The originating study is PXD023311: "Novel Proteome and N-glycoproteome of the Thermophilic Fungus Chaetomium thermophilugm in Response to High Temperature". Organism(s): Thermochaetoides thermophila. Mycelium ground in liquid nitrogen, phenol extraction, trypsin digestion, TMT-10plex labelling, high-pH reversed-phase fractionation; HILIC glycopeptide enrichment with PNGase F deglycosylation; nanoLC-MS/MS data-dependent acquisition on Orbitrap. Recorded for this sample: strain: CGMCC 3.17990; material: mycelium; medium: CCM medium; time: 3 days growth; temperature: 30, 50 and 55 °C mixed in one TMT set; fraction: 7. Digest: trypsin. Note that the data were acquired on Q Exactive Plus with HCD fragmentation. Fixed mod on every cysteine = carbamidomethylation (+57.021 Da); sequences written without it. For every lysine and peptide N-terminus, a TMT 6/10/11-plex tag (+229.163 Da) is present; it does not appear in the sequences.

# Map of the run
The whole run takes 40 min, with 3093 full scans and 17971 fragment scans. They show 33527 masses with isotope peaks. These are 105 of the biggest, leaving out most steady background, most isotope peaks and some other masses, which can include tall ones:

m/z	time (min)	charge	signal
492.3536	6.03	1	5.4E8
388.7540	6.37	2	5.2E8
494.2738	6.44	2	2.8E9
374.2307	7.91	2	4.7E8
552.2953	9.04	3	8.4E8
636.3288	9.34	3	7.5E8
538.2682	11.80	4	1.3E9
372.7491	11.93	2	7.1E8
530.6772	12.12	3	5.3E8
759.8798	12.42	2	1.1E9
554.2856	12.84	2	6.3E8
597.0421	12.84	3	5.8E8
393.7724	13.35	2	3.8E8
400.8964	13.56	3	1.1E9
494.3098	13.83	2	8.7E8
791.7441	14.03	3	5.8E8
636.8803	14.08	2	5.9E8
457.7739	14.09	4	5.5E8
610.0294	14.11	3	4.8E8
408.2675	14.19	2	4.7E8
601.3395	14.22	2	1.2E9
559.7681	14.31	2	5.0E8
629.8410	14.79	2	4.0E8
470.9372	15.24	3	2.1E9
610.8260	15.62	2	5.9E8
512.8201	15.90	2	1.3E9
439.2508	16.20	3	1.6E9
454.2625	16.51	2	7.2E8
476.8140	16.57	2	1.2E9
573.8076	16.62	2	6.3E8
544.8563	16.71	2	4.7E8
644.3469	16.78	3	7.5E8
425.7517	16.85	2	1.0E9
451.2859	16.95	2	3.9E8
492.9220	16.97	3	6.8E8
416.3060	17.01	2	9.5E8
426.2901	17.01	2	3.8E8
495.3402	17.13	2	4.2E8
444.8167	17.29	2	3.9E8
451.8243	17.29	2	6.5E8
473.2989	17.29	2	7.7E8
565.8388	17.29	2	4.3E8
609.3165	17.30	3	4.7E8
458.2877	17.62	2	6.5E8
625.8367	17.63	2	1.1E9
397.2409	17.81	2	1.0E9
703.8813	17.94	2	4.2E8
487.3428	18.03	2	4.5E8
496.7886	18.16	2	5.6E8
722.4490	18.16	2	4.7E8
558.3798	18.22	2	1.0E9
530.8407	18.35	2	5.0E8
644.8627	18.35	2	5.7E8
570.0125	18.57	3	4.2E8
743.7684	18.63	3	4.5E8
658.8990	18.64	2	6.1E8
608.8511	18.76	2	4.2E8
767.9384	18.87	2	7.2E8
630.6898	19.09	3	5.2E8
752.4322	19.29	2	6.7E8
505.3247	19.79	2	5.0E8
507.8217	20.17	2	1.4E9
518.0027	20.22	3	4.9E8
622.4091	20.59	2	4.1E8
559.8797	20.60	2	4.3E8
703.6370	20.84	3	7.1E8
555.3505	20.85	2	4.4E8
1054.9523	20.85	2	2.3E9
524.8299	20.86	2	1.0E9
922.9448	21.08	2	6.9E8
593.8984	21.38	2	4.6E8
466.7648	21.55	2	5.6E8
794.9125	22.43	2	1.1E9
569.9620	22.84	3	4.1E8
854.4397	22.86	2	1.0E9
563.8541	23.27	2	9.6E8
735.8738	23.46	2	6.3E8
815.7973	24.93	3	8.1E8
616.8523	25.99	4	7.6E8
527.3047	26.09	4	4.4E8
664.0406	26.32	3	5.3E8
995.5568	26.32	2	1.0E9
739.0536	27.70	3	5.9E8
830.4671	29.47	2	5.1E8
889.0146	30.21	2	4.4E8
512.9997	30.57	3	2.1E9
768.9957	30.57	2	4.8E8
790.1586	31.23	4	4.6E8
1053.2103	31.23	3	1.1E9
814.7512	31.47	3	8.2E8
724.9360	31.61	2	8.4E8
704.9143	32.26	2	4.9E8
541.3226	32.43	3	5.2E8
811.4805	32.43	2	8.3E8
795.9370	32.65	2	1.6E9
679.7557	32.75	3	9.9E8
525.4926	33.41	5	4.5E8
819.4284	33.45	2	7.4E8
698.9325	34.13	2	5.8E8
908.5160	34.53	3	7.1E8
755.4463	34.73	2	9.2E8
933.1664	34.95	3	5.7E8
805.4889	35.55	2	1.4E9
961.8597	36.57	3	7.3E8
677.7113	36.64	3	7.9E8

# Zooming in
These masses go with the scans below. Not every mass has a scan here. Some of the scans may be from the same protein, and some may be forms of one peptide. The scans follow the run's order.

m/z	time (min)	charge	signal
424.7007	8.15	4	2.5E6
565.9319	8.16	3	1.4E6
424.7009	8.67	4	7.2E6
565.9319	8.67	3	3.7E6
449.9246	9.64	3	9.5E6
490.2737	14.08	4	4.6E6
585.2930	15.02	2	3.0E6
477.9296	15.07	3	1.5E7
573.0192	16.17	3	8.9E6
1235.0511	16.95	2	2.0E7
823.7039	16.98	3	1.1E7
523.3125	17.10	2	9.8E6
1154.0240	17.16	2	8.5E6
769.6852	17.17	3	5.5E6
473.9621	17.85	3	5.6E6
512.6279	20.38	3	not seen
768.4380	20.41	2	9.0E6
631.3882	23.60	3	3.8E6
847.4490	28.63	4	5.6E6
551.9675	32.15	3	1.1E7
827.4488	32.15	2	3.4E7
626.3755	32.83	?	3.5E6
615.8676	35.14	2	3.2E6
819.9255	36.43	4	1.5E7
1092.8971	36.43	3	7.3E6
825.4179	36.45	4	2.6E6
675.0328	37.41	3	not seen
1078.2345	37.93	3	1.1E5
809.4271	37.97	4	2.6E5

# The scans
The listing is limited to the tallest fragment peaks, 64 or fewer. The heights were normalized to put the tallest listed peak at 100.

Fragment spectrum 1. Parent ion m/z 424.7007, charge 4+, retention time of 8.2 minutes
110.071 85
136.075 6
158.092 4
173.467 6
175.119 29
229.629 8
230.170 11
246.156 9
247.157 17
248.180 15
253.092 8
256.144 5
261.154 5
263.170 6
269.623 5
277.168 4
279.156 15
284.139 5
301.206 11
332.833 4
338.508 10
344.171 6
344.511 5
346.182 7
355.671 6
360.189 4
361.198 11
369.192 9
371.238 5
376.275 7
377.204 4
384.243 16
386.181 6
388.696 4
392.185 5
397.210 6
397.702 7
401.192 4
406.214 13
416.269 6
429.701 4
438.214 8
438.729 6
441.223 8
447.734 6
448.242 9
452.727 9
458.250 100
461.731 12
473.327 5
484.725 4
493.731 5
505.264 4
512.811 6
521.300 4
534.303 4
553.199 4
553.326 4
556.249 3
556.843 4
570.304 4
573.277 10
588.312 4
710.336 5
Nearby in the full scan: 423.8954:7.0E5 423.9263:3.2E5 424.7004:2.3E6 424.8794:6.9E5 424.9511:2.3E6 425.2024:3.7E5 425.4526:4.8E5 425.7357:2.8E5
Proposed peptide: AM(+15.99)HTN(+0.98)GQHDPWR 95%
Matched peaks:
458.25 → y3+
110.07 → immonium H
175.12 → y1+
384.24 → b2-CH4SO+
230.17 → intact tag
301.21 → b1+
361.20 → y2+
573.28 → y4+
448.24 → b2+
441.22 → y3-NH3+
253.09 → internal-HD
229.63 → y3++
355.67 → y5++
344.17 → y2-NH3+
710.34 → y5+
392.19 → b5-H2O++
284.14 → internal-PW
493.73 → b7++
256.14 → internal-PW-CO
158.09 → y1-NH3+
484.73 → b7-H2O++
521.30 → b3-CH4SO+
401.19 → b5++
429.70 → b6++
556.25 → y9++

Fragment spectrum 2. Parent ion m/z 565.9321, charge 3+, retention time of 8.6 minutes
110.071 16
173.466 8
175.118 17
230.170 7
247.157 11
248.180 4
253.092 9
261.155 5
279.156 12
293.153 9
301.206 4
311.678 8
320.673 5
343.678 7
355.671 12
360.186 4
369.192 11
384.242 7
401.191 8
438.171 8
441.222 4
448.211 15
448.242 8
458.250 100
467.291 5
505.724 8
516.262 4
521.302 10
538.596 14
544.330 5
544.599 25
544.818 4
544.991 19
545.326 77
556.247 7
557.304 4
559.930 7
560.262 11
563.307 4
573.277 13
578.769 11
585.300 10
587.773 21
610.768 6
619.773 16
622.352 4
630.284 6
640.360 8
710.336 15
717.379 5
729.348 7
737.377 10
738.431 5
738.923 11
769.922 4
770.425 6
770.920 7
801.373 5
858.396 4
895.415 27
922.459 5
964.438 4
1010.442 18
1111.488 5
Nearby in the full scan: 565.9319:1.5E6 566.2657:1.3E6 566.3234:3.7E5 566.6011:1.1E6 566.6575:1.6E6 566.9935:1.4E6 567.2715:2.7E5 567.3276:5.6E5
The same neutral mass as scan 1, at another charge and at about the same time. Shared peaks include scan 1's b2+, b5++, y1+, y3+, y4+, y5+, y5++ and y9++.
Proposed peptide: AM(+15.99)HTN(+0.98)GQHDPWR 99%
Matched peaks:
458.25 → y3+
895.42 → y7+
544.60 → precursor-CH4SO+++
1010.44 → y8+
175.12 → y1+
110.07 → immonium H
619.77 → b9++
710.34 → y5+
448.21 → y7++
573.28 → y4+
355.67 → y5++
560.26 → precursor-NH3+++
737.38 → b5-CH4SO+
521.30 → b3-CH4SO+
585.30 → b3+
253.09 → internal-HD
293.15 → b3++
401.19 → b5++
505.72 → y8++
448.24 → b2+
438.17 → internal-N(+0.98)GQH
556.25 → y9++
384.24 → b2-CH4SO+
559.93 → precursor-H2O+++
343.68 → b4++
230.17 → intact tag
610.77 → b9-H2O++
1111.49 → y9+
922.46 → b7-CH4SO+
801.37 → b5+
557.30 → a3+
441.22 → y3-NH3+
622.35 → b4-CH4SO+
301.21 → b1+
858.40 → b6+

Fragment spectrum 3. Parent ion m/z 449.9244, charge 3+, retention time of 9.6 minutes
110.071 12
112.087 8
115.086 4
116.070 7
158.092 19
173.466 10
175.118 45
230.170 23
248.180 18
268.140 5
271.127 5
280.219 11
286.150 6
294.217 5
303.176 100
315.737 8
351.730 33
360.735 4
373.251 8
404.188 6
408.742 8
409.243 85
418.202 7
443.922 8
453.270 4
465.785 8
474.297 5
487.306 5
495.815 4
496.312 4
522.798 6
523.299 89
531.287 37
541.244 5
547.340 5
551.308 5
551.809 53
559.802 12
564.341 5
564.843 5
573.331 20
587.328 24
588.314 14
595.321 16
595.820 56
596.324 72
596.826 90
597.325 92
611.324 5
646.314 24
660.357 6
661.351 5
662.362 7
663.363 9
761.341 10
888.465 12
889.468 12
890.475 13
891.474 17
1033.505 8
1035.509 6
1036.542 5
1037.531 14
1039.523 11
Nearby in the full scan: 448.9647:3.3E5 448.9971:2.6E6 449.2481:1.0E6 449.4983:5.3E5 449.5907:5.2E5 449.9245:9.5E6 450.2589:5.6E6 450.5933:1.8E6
Proposed peptide: KDDIDGAR 99%
Matched peaks:
303.18 → y3+
523.30 → b5++
409.24 → b3++
551.81 → b6++
175.12 → y1+
531.29 → y5+
351.73 → b2++
646.31 → y6+
587.33 → b7++
230.17 → intact tag
158.09 → y1-NH3+
761.34 → y7+
112.09 → immonium R-NH3
443.92 → precursor-H2O+++
465.79 → b4++
418.20 → y4+
286.15 → y3-NH3+
294.22 → b1++

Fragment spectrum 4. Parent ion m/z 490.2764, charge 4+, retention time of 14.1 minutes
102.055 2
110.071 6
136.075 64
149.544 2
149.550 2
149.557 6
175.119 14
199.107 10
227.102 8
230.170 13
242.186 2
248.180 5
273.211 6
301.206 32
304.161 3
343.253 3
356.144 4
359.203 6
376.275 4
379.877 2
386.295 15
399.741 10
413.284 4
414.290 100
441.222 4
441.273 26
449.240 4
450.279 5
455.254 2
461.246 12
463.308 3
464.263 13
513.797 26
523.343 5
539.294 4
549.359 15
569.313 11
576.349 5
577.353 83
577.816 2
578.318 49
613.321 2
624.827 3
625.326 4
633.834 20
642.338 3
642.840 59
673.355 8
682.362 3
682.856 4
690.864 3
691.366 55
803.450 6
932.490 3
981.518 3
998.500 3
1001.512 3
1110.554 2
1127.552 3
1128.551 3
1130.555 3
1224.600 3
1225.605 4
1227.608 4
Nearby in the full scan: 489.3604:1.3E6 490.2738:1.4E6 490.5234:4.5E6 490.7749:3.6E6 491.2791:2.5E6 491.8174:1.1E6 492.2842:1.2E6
Proposed peptide: ALYPEEVEKHER 90%
Matched peaks:
414.29 → b2+
577.35 → b3+
136.08 → immonium Y
642.84 → y8++
691.37 → y9++
578.32 → y7++
301.21 → b1+
513.80 → y6++
633.83 → y8-H2O++
549.36 → a3+
386.30 → a2+
175.12 → y1+
230.17 → intact tag
464.26 → y5++
461.25 → y9+++
569.31 → y7-H2O++
199.11 → internal-PE-CO
399.74 → y4++
227.10 → internal-PE
803.45 → b5+
110.07 → immonium H
273.21 → a1+
356.14 → internal-PEE
682.86 → y9-NH3++
441.22 → y3+
304.16 → y2+
682.36 → y9-H2O++
932.49 → b6+
455.25 → y5-H2O++
102.06 → immonium E

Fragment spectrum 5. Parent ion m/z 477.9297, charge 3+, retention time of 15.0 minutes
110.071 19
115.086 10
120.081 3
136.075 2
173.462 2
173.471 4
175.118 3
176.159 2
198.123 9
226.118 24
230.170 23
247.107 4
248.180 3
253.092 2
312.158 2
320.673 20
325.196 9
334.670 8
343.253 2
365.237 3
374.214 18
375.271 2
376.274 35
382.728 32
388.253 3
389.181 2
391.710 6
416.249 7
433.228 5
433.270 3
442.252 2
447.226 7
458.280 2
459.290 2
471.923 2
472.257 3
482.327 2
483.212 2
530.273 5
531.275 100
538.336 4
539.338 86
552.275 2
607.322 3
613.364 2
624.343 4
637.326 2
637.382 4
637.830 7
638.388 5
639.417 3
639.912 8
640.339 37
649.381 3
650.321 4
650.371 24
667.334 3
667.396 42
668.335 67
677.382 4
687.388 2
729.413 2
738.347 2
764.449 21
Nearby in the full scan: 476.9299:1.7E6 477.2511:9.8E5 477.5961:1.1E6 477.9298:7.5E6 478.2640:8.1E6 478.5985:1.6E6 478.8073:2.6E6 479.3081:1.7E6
Proposed peptide: WDHPQYK 99%
Matched peaks:
531.28 → b2+
539.34 → y2+
668.34 → b3+
667.40 → y3+
640.34 → a3+
376.27 → y1+
382.73 → y4++
650.37 → y3-NH3+
226.12 → internal-PQ
230.17 → intact tag
764.45 → y4+
110.07 → immonium H
374.21 → y4-NH3++
198.12 → internal-PQ-CO
334.67 → b3++
416.25 → b1+
447.23 → b5++
650.32 → b3-H2O+
388.25 → a1+
649.38 → y3-H2O+
472.26 → precursor-NH3+++
389.18 → internal-PQY
471.92 → precursor-H2O+++
136.08 → immonium Y
253.09 → internal-DH

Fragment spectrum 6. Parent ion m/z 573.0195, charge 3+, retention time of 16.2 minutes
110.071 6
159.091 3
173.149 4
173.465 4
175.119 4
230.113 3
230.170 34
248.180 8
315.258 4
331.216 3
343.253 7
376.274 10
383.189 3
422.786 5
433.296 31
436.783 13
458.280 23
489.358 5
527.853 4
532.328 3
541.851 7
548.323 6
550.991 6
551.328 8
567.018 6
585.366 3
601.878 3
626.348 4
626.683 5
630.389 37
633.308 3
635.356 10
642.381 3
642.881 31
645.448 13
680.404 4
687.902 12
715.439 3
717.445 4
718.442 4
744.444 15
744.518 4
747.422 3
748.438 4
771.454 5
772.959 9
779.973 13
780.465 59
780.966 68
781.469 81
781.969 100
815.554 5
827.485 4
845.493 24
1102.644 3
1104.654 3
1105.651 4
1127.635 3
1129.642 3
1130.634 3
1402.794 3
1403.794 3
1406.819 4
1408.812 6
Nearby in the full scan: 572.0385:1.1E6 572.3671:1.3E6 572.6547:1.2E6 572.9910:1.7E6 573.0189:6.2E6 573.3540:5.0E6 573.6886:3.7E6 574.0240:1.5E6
Proposed peptide: LDGKPLSDGK 99%
Matched peaks:
630.39 → y8++
230.17 → intact tag
433.30 → y2+
642.88 → b8++
845.49 → y6+
458.28 → b2+
436.78 → b4++
687.90 → y9++
376.27 → y1+
635.36 → y4+
541.85 → b6++
343.25 → b1+
567.02 → precursor-H2O+++
548.32 → y3+
827.49 → y6-H2O+
315.26 → a1+
748.44 → y5+
585.37 → b7++
601.88 → y7++

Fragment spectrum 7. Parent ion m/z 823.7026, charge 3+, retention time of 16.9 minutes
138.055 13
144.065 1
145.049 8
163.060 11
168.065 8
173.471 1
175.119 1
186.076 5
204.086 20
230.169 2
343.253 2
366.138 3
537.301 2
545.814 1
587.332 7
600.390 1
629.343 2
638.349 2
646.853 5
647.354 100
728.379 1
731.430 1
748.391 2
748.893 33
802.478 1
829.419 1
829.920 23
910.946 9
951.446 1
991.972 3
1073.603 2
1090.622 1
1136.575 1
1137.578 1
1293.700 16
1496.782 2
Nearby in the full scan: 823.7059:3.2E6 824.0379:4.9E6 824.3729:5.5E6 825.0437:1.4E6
Proposed peptide: LSGLMAN(+1378.48)R 90%
Matched peaks:
647.35 → Y1++
748.89 → Y2++
829.92 → Y3++
204.09 → oxonium HexNAc
1293.70 → Y1+
138.06 → oxonium HexNAc fragment
910.95 → Y4++
168.07 → oxonium HexNAc-2H2O
186.08 → oxonium HexNAc-H2O
991.97 → Y5++
366.14 → oxonium HexHexNAc
230.17 → intact tag
1496.78 → Y2+
343.25 → b1+
545.81 → Y0++
175.12 → y1+
1090.62 → Y0+
144.07 → oxonium HexNAc fragment
731.43 → b5+
600.39 → b4+

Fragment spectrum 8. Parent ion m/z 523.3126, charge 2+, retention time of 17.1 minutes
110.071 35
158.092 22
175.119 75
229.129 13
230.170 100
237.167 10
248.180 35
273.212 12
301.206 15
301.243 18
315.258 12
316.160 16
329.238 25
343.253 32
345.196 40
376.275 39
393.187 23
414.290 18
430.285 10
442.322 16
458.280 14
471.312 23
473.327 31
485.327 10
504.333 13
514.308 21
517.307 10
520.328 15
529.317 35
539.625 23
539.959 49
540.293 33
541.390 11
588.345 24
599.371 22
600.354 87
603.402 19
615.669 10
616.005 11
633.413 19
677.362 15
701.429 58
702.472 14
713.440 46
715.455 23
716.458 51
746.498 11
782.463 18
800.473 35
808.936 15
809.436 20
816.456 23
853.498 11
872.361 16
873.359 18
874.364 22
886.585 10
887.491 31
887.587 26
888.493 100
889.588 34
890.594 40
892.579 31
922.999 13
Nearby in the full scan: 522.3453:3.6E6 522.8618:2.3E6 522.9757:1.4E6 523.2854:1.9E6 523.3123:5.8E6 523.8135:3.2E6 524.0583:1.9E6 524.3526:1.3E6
Proposed peptide: DIAALSAR 99%
Matched peaks:
230.17 → intact tag
600.35 → b4+
175.12 → y1+
701.43 → y7+
713.44 → b5+
345.20 → b1+
800.47 → b6+
529.32 → b3+
588.35 → y6+
158.09 → y1-NH3+
514.31 → precursor-H2O++
782.46 → b6-H2O+
316.16 → y3-NH3+
458.28 → b2+
229.13 → y2-NH3+
853.50 → b7-H2O+
517.31 → y5+
430.29 → a2+

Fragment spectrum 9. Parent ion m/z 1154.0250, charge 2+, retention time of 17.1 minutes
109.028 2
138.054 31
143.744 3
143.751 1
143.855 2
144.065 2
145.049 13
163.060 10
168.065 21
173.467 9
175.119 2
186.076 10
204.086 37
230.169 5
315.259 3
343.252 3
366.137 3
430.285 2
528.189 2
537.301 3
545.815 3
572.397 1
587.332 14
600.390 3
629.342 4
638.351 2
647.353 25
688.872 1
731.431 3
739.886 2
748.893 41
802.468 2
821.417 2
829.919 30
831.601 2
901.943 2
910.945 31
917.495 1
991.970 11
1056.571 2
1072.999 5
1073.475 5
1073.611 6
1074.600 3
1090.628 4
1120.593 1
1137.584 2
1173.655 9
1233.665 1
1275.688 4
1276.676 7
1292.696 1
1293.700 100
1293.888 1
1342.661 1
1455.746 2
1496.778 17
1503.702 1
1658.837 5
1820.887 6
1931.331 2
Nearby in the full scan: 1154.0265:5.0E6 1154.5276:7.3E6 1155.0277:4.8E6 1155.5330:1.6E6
Proposed peptide: LSGLMAN(+1216.42)R 90%
Matched peaks:
1293.70 → Y1+
748.89 → Y2++
204.09 → oxonium HexNAc
138.05 → oxonium HexNAc fragment
910.95 → Y4++
829.92 → Y3++
647.35 → Y1++
168.07 → oxonium HexNAc-2H2O
1496.78 → Y2+
991.97 → Y5++
186.08 → oxonium HexNAc-H2O
1820.89 → Y4+
230.17 → intact tag
1658.84 → Y3+
1090.63 → Y0+
343.25 → b1+
366.14 → oxonium HexHexNAc
315.26 → a1+
600.39 → b4+
545.82 → Y0++
731.43 → b5+
802.47 → b6+
144.07 → oxonium HexNAc fragment
528.19 → oxonium Hex2HexNAc
175.12 → y1+
430.29 → b2+
572.40 → a4+

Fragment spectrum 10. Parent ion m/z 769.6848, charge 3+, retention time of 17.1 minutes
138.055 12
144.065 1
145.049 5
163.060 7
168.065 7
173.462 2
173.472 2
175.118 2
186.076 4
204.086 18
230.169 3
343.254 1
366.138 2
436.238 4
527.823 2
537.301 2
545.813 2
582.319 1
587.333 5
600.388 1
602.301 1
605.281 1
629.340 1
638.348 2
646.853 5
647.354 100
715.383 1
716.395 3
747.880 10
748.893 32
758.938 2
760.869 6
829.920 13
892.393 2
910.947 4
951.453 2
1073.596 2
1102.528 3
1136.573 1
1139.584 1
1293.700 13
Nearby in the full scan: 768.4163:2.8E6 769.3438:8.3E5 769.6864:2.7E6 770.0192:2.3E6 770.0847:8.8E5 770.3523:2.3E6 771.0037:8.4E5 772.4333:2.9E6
Proposed peptide: LSGLMAN(+1216.42)R 90%
Matched peaks:
647.35 → Y1++
748.89 → Y2++
204.09 → oxonium HexNAc
829.92 → Y3++
1293.70 → Y1+
138.06 → oxonium HexNAc fragment
168.07 → oxonium HexNAc-2H2O
910.95 → Y4++
186.08 → oxonium HexNAc-H2O
230.17 → intact tag
175.12 → y1+
545.81 → Y0++
366.14 → oxonium HexHexNAc
343.25 → b1+
144.07 → oxonium HexNAc fragment
600.39 → b4+

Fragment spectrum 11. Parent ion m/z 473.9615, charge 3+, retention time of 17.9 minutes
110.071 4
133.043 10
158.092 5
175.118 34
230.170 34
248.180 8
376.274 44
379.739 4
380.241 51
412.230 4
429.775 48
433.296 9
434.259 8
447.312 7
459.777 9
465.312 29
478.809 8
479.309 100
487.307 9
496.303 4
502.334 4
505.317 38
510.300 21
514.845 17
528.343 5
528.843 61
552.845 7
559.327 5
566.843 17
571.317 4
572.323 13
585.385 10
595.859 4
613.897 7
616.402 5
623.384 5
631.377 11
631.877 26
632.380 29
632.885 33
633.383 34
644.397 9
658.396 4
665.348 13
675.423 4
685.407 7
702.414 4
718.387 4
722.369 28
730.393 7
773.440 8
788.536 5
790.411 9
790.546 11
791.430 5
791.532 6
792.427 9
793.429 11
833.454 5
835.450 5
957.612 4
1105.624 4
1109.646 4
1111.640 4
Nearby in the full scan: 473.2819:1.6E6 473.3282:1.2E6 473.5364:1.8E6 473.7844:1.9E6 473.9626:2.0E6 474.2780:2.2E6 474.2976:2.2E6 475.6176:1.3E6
Proposed peptide: KMAETLLR 90%
Matched peaks:
175.12 → y1+
230.17 → intact tag
510.30 → b5++
566.84 → b6++
631.38 → y5+
459.78 → b4++
833.45 → y7+
623.38 → b7++
158.09 → y1-NH3+
502.33 → y4+
702.41 → y6+
Likely co-fragmented peptide: GKDVVVLGCEK, 4+, precursor 473.54. Ions: y1+ 376.27, y2+ 505.32, y3+ 665.35, y4+ 722.37, y5+ 835.45, b5+ 957.61

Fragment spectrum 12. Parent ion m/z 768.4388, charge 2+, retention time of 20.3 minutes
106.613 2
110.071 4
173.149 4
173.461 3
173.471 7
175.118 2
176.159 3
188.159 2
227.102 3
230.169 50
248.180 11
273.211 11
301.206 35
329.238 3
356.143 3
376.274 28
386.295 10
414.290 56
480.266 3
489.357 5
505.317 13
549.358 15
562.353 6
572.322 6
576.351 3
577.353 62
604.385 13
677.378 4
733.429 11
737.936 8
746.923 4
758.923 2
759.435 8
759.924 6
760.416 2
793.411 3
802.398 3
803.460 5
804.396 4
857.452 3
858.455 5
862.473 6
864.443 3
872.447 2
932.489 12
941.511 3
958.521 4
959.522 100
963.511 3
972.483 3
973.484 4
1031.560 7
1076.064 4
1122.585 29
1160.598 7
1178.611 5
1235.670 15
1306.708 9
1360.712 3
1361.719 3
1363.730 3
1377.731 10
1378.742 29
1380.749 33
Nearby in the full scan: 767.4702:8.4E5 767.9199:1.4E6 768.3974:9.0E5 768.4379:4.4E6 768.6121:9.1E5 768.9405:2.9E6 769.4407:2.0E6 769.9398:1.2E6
Compared with scan 4, this peptide measures about 422.21 Da lighter. The peaks in common include scan 4's b1+, b2+, b3+ and b6+. Moved by the same mass, divided by the ion's charge: that scan's y9++ to 480.27 (y6++ here).
Proposed peptide: ALYPEEVEK 99%
Matched peaks:
959.52 → y6+
577.35 → b3+
414.29 → b2+
230.17 → intact tag
301.21 → b1+
1122.59 → y7+
376.27 → y1+
549.36 → a3+
1235.67 → y8+
604.39 → y3+
505.32 → y2+
932.49 → b6+
273.21 → a1+
733.43 → y4+
386.30 → a2+
759.44 → precursor-H2O++
1031.56 → b7+
1160.60 → b8+
862.47 → y5+
759.92 → precursor-NH3++
356.14 → internal-PEE
480.27 → y6++
941.51 → y6-H2O+
227.10 → internal-PE

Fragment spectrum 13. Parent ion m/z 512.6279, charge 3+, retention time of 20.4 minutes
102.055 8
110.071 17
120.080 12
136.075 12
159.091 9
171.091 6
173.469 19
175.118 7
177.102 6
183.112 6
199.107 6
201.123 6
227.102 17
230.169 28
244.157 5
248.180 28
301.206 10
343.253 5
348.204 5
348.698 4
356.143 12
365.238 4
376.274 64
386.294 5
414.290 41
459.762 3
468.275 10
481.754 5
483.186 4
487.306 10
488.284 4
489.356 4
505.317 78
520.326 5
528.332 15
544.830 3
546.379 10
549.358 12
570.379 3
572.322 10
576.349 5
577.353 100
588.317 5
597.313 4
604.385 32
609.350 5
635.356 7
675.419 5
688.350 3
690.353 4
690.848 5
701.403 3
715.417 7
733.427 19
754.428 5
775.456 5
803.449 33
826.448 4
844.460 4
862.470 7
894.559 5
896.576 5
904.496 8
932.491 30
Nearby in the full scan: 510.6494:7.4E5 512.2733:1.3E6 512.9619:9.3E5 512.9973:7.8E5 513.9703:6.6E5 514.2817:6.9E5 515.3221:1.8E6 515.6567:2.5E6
Same neutral mass as scan 12, at another charge and at about the same time. The peaks in common include that scan's b2+, b3+, b6+, y1+, y2+, y3+, y4+ and y5+.
Proposed peptide: ALYPEEVEK 99%
Matched peaks:
577.35 → b3+
505.32 → y2+
376.27 → y1+
414.29 → b2+
803.45 → b5+
604.39 → y3+
932.49 → b6+
230.17 → intact tag
733.43 → y4+
227.10 → internal-PE
356.14 → internal-PEE
549.36 → a3+
136.08 → immonium Y
301.21 → b1+
487.31 → y2-H2O+
102.06 → immonium E
904.50 → a6+
715.42 → y4-H2O+
862.47 → y5+
199.11 → internal-PE-CO
775.46 → a5+
244.16 → y2-H2O++
386.29 → a2+
844.46 → y5-H2O+

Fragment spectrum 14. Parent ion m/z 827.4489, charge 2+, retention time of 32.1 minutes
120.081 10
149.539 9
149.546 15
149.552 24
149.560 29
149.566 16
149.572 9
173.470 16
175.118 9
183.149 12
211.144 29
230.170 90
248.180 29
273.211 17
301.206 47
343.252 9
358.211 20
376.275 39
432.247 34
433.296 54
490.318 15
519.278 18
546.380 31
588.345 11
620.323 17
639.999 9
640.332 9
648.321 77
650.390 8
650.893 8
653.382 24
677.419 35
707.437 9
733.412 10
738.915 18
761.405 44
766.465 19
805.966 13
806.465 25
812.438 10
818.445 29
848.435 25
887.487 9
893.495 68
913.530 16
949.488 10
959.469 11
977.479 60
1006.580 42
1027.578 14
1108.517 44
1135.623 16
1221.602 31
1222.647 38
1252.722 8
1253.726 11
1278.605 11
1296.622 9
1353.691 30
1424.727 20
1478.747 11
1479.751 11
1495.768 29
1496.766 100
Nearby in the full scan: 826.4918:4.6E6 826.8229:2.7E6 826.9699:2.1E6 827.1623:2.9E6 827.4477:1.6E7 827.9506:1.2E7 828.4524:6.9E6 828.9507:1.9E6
Proposed peptide: AMSEISEMLGK 99%
Matched peaks:
230.17 → intact tag
648.32 → b4+
893.50 → y6+
977.48 → b7+
433.30 → y2+
301.21 → b1+
761.41 → b5+
1108.52 → b8+
1006.58 → y7+
376.28 → y1+
1222.65 → y9+
677.42 → y4+
432.25 → b2+
546.38 → y3+
1221.60 → b9+
1353.69 → y10+
818.45 → precursor-H2O++
848.44 → b6+
806.47 → y5+
519.28 → b3+
273.21 → a1+
620.32 → a4+
1135.62 → y8+
959.47 → b7-H2O+
949.49 → a7+
733.41 → a5+

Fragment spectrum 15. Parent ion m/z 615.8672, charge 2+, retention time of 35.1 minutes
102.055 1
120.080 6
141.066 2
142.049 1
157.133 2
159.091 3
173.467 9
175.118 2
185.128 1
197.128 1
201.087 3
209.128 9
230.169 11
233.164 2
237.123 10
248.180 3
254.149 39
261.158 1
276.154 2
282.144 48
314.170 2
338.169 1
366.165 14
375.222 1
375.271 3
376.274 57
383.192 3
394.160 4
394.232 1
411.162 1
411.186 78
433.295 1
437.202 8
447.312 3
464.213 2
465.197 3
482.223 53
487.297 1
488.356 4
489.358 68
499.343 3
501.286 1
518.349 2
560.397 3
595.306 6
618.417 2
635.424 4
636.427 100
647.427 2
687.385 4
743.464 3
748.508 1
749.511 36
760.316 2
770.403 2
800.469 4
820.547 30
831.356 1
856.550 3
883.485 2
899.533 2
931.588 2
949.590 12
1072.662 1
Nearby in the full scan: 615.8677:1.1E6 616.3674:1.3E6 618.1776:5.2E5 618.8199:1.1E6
Proposed peptide: unknown

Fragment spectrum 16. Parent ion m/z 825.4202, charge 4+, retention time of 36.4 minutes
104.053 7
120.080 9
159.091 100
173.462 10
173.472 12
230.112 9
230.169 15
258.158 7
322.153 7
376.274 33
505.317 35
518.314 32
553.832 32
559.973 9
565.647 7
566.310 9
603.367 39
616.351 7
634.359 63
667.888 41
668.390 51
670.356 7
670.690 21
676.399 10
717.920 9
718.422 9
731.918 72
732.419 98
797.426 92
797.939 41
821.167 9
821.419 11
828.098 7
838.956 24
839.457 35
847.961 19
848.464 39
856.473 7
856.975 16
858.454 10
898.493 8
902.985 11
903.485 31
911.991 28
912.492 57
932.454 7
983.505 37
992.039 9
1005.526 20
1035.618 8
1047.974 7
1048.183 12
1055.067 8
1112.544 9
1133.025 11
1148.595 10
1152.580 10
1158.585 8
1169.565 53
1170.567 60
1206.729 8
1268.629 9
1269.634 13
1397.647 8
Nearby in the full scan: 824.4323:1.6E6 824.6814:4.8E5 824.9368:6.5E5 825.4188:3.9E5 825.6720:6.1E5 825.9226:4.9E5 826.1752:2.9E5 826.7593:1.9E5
Proposed peptide: not identified

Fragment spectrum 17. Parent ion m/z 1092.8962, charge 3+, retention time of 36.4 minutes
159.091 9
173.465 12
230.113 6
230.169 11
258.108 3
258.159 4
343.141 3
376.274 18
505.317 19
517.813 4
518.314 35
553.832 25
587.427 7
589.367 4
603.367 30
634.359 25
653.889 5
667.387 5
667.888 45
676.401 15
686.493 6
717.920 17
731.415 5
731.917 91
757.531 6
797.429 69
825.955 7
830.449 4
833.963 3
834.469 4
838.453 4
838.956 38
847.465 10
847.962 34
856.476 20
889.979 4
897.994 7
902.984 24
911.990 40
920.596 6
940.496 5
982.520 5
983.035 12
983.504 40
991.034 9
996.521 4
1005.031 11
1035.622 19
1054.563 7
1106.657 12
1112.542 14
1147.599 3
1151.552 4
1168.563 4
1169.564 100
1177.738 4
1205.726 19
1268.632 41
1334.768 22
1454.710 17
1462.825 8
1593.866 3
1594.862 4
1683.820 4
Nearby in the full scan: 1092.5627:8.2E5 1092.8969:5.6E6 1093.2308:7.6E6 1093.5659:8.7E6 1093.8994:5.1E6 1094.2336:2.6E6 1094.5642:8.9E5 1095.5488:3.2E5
Proposed peptide: KVAYDAVEQMTQWVGEWYEEK 99%
Matched peaks:
1169.56 → y7+
731.92 → b9++
797.43 → y4+
667.89 → b8++
1268.63 → y8+
911.99 → b12++
983.50 → y5+
838.96 → b11-H2O++
518.31 → b5++
847.96 → b11++
603.37 → b7++
553.83 → b6++
634.36 → y3+
902.98 → b12-H2O++
1334.77 → b8+
1035.62 → b5+
505.32 → y2+
1205.73 → b7+
376.27 → y1+
1454.71 → y9+
1112.54 → y6+
1106.66 → b6+
1005.03 → b13++
230.17 → intact tag
159.09 → immonium W
1462.83 → b9+
587.43 → b1+
1054.56 → b14++
230.11 → internal-TQ
686.49 → b2+
920.60 → b4+
757.53 → b3+
1151.55 → y7-H2O+
996.52 → b13-NH3++
1594.86 → b10+ isotope
1683.82 → y11+
1177.74 → a7+
1593.87 → b10+
1147.60 → b16++
258.11 → internal-EQ

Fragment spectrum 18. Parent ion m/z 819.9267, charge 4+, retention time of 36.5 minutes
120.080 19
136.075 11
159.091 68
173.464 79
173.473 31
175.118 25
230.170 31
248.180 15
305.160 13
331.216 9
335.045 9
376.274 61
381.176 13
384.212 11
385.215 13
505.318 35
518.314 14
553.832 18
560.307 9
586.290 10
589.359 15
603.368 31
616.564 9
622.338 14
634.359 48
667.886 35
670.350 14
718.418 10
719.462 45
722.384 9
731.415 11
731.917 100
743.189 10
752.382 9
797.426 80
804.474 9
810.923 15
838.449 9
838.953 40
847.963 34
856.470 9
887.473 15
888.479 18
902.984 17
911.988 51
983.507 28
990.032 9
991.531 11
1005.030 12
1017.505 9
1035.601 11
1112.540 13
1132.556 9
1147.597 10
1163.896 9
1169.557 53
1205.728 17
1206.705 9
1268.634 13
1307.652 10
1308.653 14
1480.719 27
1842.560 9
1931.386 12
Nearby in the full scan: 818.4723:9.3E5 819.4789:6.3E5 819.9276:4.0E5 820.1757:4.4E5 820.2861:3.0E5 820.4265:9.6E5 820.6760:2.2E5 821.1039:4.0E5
Same neutral mass as scan 17, at another charge and at about the same time. The peaks in common include that scan's y1+, y2+, y3+, y4+, y5+, y6+, y7+ and y8+.
Proposed peptide: KVAYDAVEQMTQWVGEWYEEK 99%
Matched peaks:
731.92 → b9++
797.43 → y4+
159.09 → immonium W
376.27 → y1+
1169.56 → y7+
911.99 → b12++
634.36 → y3+
838.95 → b11-H2O++
667.89 → b8++
505.32 → y2+
847.96 → b11++
603.37 → b7++
230.17 → intact tag
983.51 → y5+
553.83 → b6++
902.98 → b12-H2O++
1205.73 → b7+
518.31 → b5++
1268.63 → y8+
1112.54 → y6+
1005.03 → b13++
136.08 → immonium Y
1147.60 → b16++

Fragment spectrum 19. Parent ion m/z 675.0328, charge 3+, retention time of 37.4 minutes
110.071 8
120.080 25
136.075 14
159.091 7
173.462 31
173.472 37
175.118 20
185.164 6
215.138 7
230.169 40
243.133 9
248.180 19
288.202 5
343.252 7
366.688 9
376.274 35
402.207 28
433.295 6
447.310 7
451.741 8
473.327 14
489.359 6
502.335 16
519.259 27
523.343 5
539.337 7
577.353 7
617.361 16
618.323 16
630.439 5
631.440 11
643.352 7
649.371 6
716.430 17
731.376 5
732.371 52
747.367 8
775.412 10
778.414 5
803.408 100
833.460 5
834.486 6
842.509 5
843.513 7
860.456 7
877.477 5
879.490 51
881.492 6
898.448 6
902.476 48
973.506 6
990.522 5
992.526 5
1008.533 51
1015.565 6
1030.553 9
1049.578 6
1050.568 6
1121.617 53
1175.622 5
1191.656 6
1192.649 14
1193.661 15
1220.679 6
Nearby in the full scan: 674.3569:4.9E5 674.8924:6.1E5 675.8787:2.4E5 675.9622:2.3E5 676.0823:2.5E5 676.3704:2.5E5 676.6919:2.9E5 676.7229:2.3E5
Proposed peptide: SSDVNAVIEYVDTILR 99%
Matched peaks:
803.41 → b6+
1121.62 → y9+
732.37 → b5+
1008.53 → y8+
879.49 → y7+
902.48 → b7+
230.17 → intact tag
519.26 → b3+
175.12 → y1+
716.43 → y6+
617.36 → y5+
502.34 → y4+
618.32 → b4+
136.08 → immonium Y
775.41 → a6+
243.13 → internal-IE
215.14 → internal-TI
1015.57 → b8+
1220.68 → y10+
288.20 → y2+
990.52 → y8-H2O+

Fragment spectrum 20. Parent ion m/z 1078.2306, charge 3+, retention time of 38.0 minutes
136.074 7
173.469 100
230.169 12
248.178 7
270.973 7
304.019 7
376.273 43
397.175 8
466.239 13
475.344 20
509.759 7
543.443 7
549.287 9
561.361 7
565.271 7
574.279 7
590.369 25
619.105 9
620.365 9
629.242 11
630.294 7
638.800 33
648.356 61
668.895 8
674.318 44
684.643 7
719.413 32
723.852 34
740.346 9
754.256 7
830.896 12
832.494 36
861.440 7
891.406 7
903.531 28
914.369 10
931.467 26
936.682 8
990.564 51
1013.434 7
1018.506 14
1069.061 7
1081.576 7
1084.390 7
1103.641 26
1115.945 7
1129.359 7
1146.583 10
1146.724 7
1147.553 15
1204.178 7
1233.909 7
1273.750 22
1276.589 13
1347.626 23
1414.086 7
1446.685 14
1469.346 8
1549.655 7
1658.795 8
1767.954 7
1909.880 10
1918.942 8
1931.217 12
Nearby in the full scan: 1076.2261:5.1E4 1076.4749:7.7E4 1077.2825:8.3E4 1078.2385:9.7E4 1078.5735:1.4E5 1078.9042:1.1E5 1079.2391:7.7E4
Proposed peptide: TAM(+15.99)VPDASEEAVDVAEVGLLSALEDVK 99%
Matched peaks:
648.36 → b4+
990.56 → y7+
376.27 → y1+
832.49 → y5+
719.41 → y4+
903.53 → y6+
931.47 → b7+
1103.64 → y8+
590.37 → y3+
1347.63 → b11+
1273.75 → y10+
475.34 → y2+
1147.55 → b9+
1446.69 → b12+
1018.51 → b8+
1276.59 → b10+
230.17 → intact tag
629.24 → internal-PDASEE
620.37 → a4+
549.29 → b3+

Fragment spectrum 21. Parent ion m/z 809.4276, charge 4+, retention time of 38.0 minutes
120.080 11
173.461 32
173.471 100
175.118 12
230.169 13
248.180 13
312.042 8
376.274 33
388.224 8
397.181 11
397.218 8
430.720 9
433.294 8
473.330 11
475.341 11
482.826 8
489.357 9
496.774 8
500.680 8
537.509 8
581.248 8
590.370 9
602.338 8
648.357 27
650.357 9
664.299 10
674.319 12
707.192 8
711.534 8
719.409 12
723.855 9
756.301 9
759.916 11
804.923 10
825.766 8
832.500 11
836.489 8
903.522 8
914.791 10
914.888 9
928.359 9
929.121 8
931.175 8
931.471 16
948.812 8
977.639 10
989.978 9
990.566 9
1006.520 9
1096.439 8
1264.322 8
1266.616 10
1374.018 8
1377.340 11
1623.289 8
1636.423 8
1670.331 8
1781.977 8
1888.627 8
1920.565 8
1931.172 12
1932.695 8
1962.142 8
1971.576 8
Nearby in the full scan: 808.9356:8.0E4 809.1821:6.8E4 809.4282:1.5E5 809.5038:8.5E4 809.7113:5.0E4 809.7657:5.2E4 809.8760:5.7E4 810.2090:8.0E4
Proposed peptide: TAM(+15.99)VPDASEEAVDVAEVGLLSALEDVK with an M+2 precursor 90%
Matched peaks:
376.27 → y1+
648.36 → b4+
931.47 → b7+
230.17 → intact tag
719.41 → y4+
832.50 → y5+
475.34 → y2+
590.37 → y3+
990.57 → y7+
836.49 → y14++
903.52 → y6+

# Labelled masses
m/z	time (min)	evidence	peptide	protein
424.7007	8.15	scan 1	AM(+15.99)HTN(+0.98)GQHDPWR	Serine-type peptidase-like protein (G0S9E9)
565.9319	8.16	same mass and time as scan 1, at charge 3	AM(+15.99)HTN(+0.98)GQHDPWR	Serine-type peptidase-like protein (G0S9E9)
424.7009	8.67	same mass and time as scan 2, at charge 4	AM(+15.99)HTN(+0.98)GQHDPWR	Serine-type peptidase-like protein (G0S9E9)
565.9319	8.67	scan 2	AM(+15.99)HTN(+0.98)GQHDPWR	Serine-type peptidase-like protein (G0S9E9)
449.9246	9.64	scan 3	KDDIDGAR	U4/U6 snRNA-associated-splicing factor PRP24 (G0S9S9)
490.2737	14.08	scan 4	ALYPEEVEKHER	6-phosphofructo-2-kinase/fructose-2, 6-bisphosphatase-like protein (G0S7S1)
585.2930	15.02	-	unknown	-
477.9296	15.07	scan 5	WDHPQYK	Glutaminase-like protein (G0SE26)
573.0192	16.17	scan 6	LDGKPLSDGK	U4/U6 snRNA-associated-splicing factor PRP24 (G0S9S9)
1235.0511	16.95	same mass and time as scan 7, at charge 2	LSGLMAN(+1378.48)R	Serine-type peptidase-like protein (G0S9E9)
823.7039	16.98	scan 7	LSGLMAN(+1378.48)R	Serine-type peptidase-like protein (G0S9E9)
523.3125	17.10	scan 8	DIAALSAR	Glutaminase-like protein (G0SE26)
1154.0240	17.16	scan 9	LSGLMAN(+1216.42)R	Serine-type peptidase-like protein (G0S9E9)
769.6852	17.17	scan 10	LSGLMAN(+1216.42)R	Serine-type peptidase-like protein (G0S9E9)
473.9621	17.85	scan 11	KMAETLLR	6-phosphofructo-2-kinase/fructose-2, 6-bisphosphatase-like protein (G0S7S1)
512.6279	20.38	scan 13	ALYPEEVEK	6-phosphofructo-2-kinase/fructose-2, 6-bisphosphatase-like protein (G0S7S1)
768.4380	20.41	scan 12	ALYPEEVEK	6-phosphofructo-2-kinase/fructose-2, 6-bisphosphatase-like protein (G0S7S1)
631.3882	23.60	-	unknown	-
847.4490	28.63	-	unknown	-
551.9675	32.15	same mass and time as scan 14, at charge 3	AMSEISEMLGK	Glutaminase-like protein (G0SE26)
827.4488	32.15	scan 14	AMSEISEMLGK	Glutaminase-like protein (G0SE26)
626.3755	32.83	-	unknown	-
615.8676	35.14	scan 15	unknown	-
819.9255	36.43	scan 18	KVAYDAVEQMTQWVGEWYEEK	Serine-type peptidase-like protein (G0S9E9)
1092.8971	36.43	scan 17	KVAYDAVEQMTQWVGEWYEEK	Serine-type peptidase-like protein (G0S9E9)
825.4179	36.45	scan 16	unknown	-
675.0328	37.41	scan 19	SSDVNAVIEYVDTILR	Serine-type peptidase-like protein (G0S9E9)
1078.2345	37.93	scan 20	TAM(+15.99)VPDASEEAVDVAEVGLLSALEDVK	U4/U6 snRNA-associated-splicing factor PRP24 (G0S9S9)
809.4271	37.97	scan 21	TAM(+15.99)VPDASEEAVDVAEVGLLSALEDVK with an M+2 precursor	U4/U6 snRNA-associated-splicing factor PRP24 (G0S9S9)

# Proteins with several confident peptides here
- Scans 1, 2, 7, 9, 10, 17, 18 and 19: 4 peptides of Serine-type peptidase-like protein (CTHT_0045610, G0S9E9, Chaetomium thermophilum). These scans cover residues 109-116, 234-249, 465-476 and 523-543 of its 551 residues.
- Scans 3, 6, 20 and 21: 3 peptides of U4/U6 snRNA-associated-splicing factor PRP24 (CTHT_0047040, G0S9S9, Chaetomium thermophilum). These scans cover residues 356-382, 412-419 and 734-743 of its 1069 residues.
- Scans 4, 11, 12 and 13: 3 peptides of 6-phosphofructo-2-kinase/fructose-2, 6-bisphosphatase-like protein (CTHT_0028610, G0S7S1, Chaetomium thermophilum). These scans cover residues 286-293 and 363-374 of its 534 residues.
- Scans 5, 8 and 14: 3 peptides of Glutaminase-like protein (CTHT_0062180, G0SE26, Chaetomium thermophilum). These scans cover residues 82-88, 359-366 and 578-588 of its 823 residues.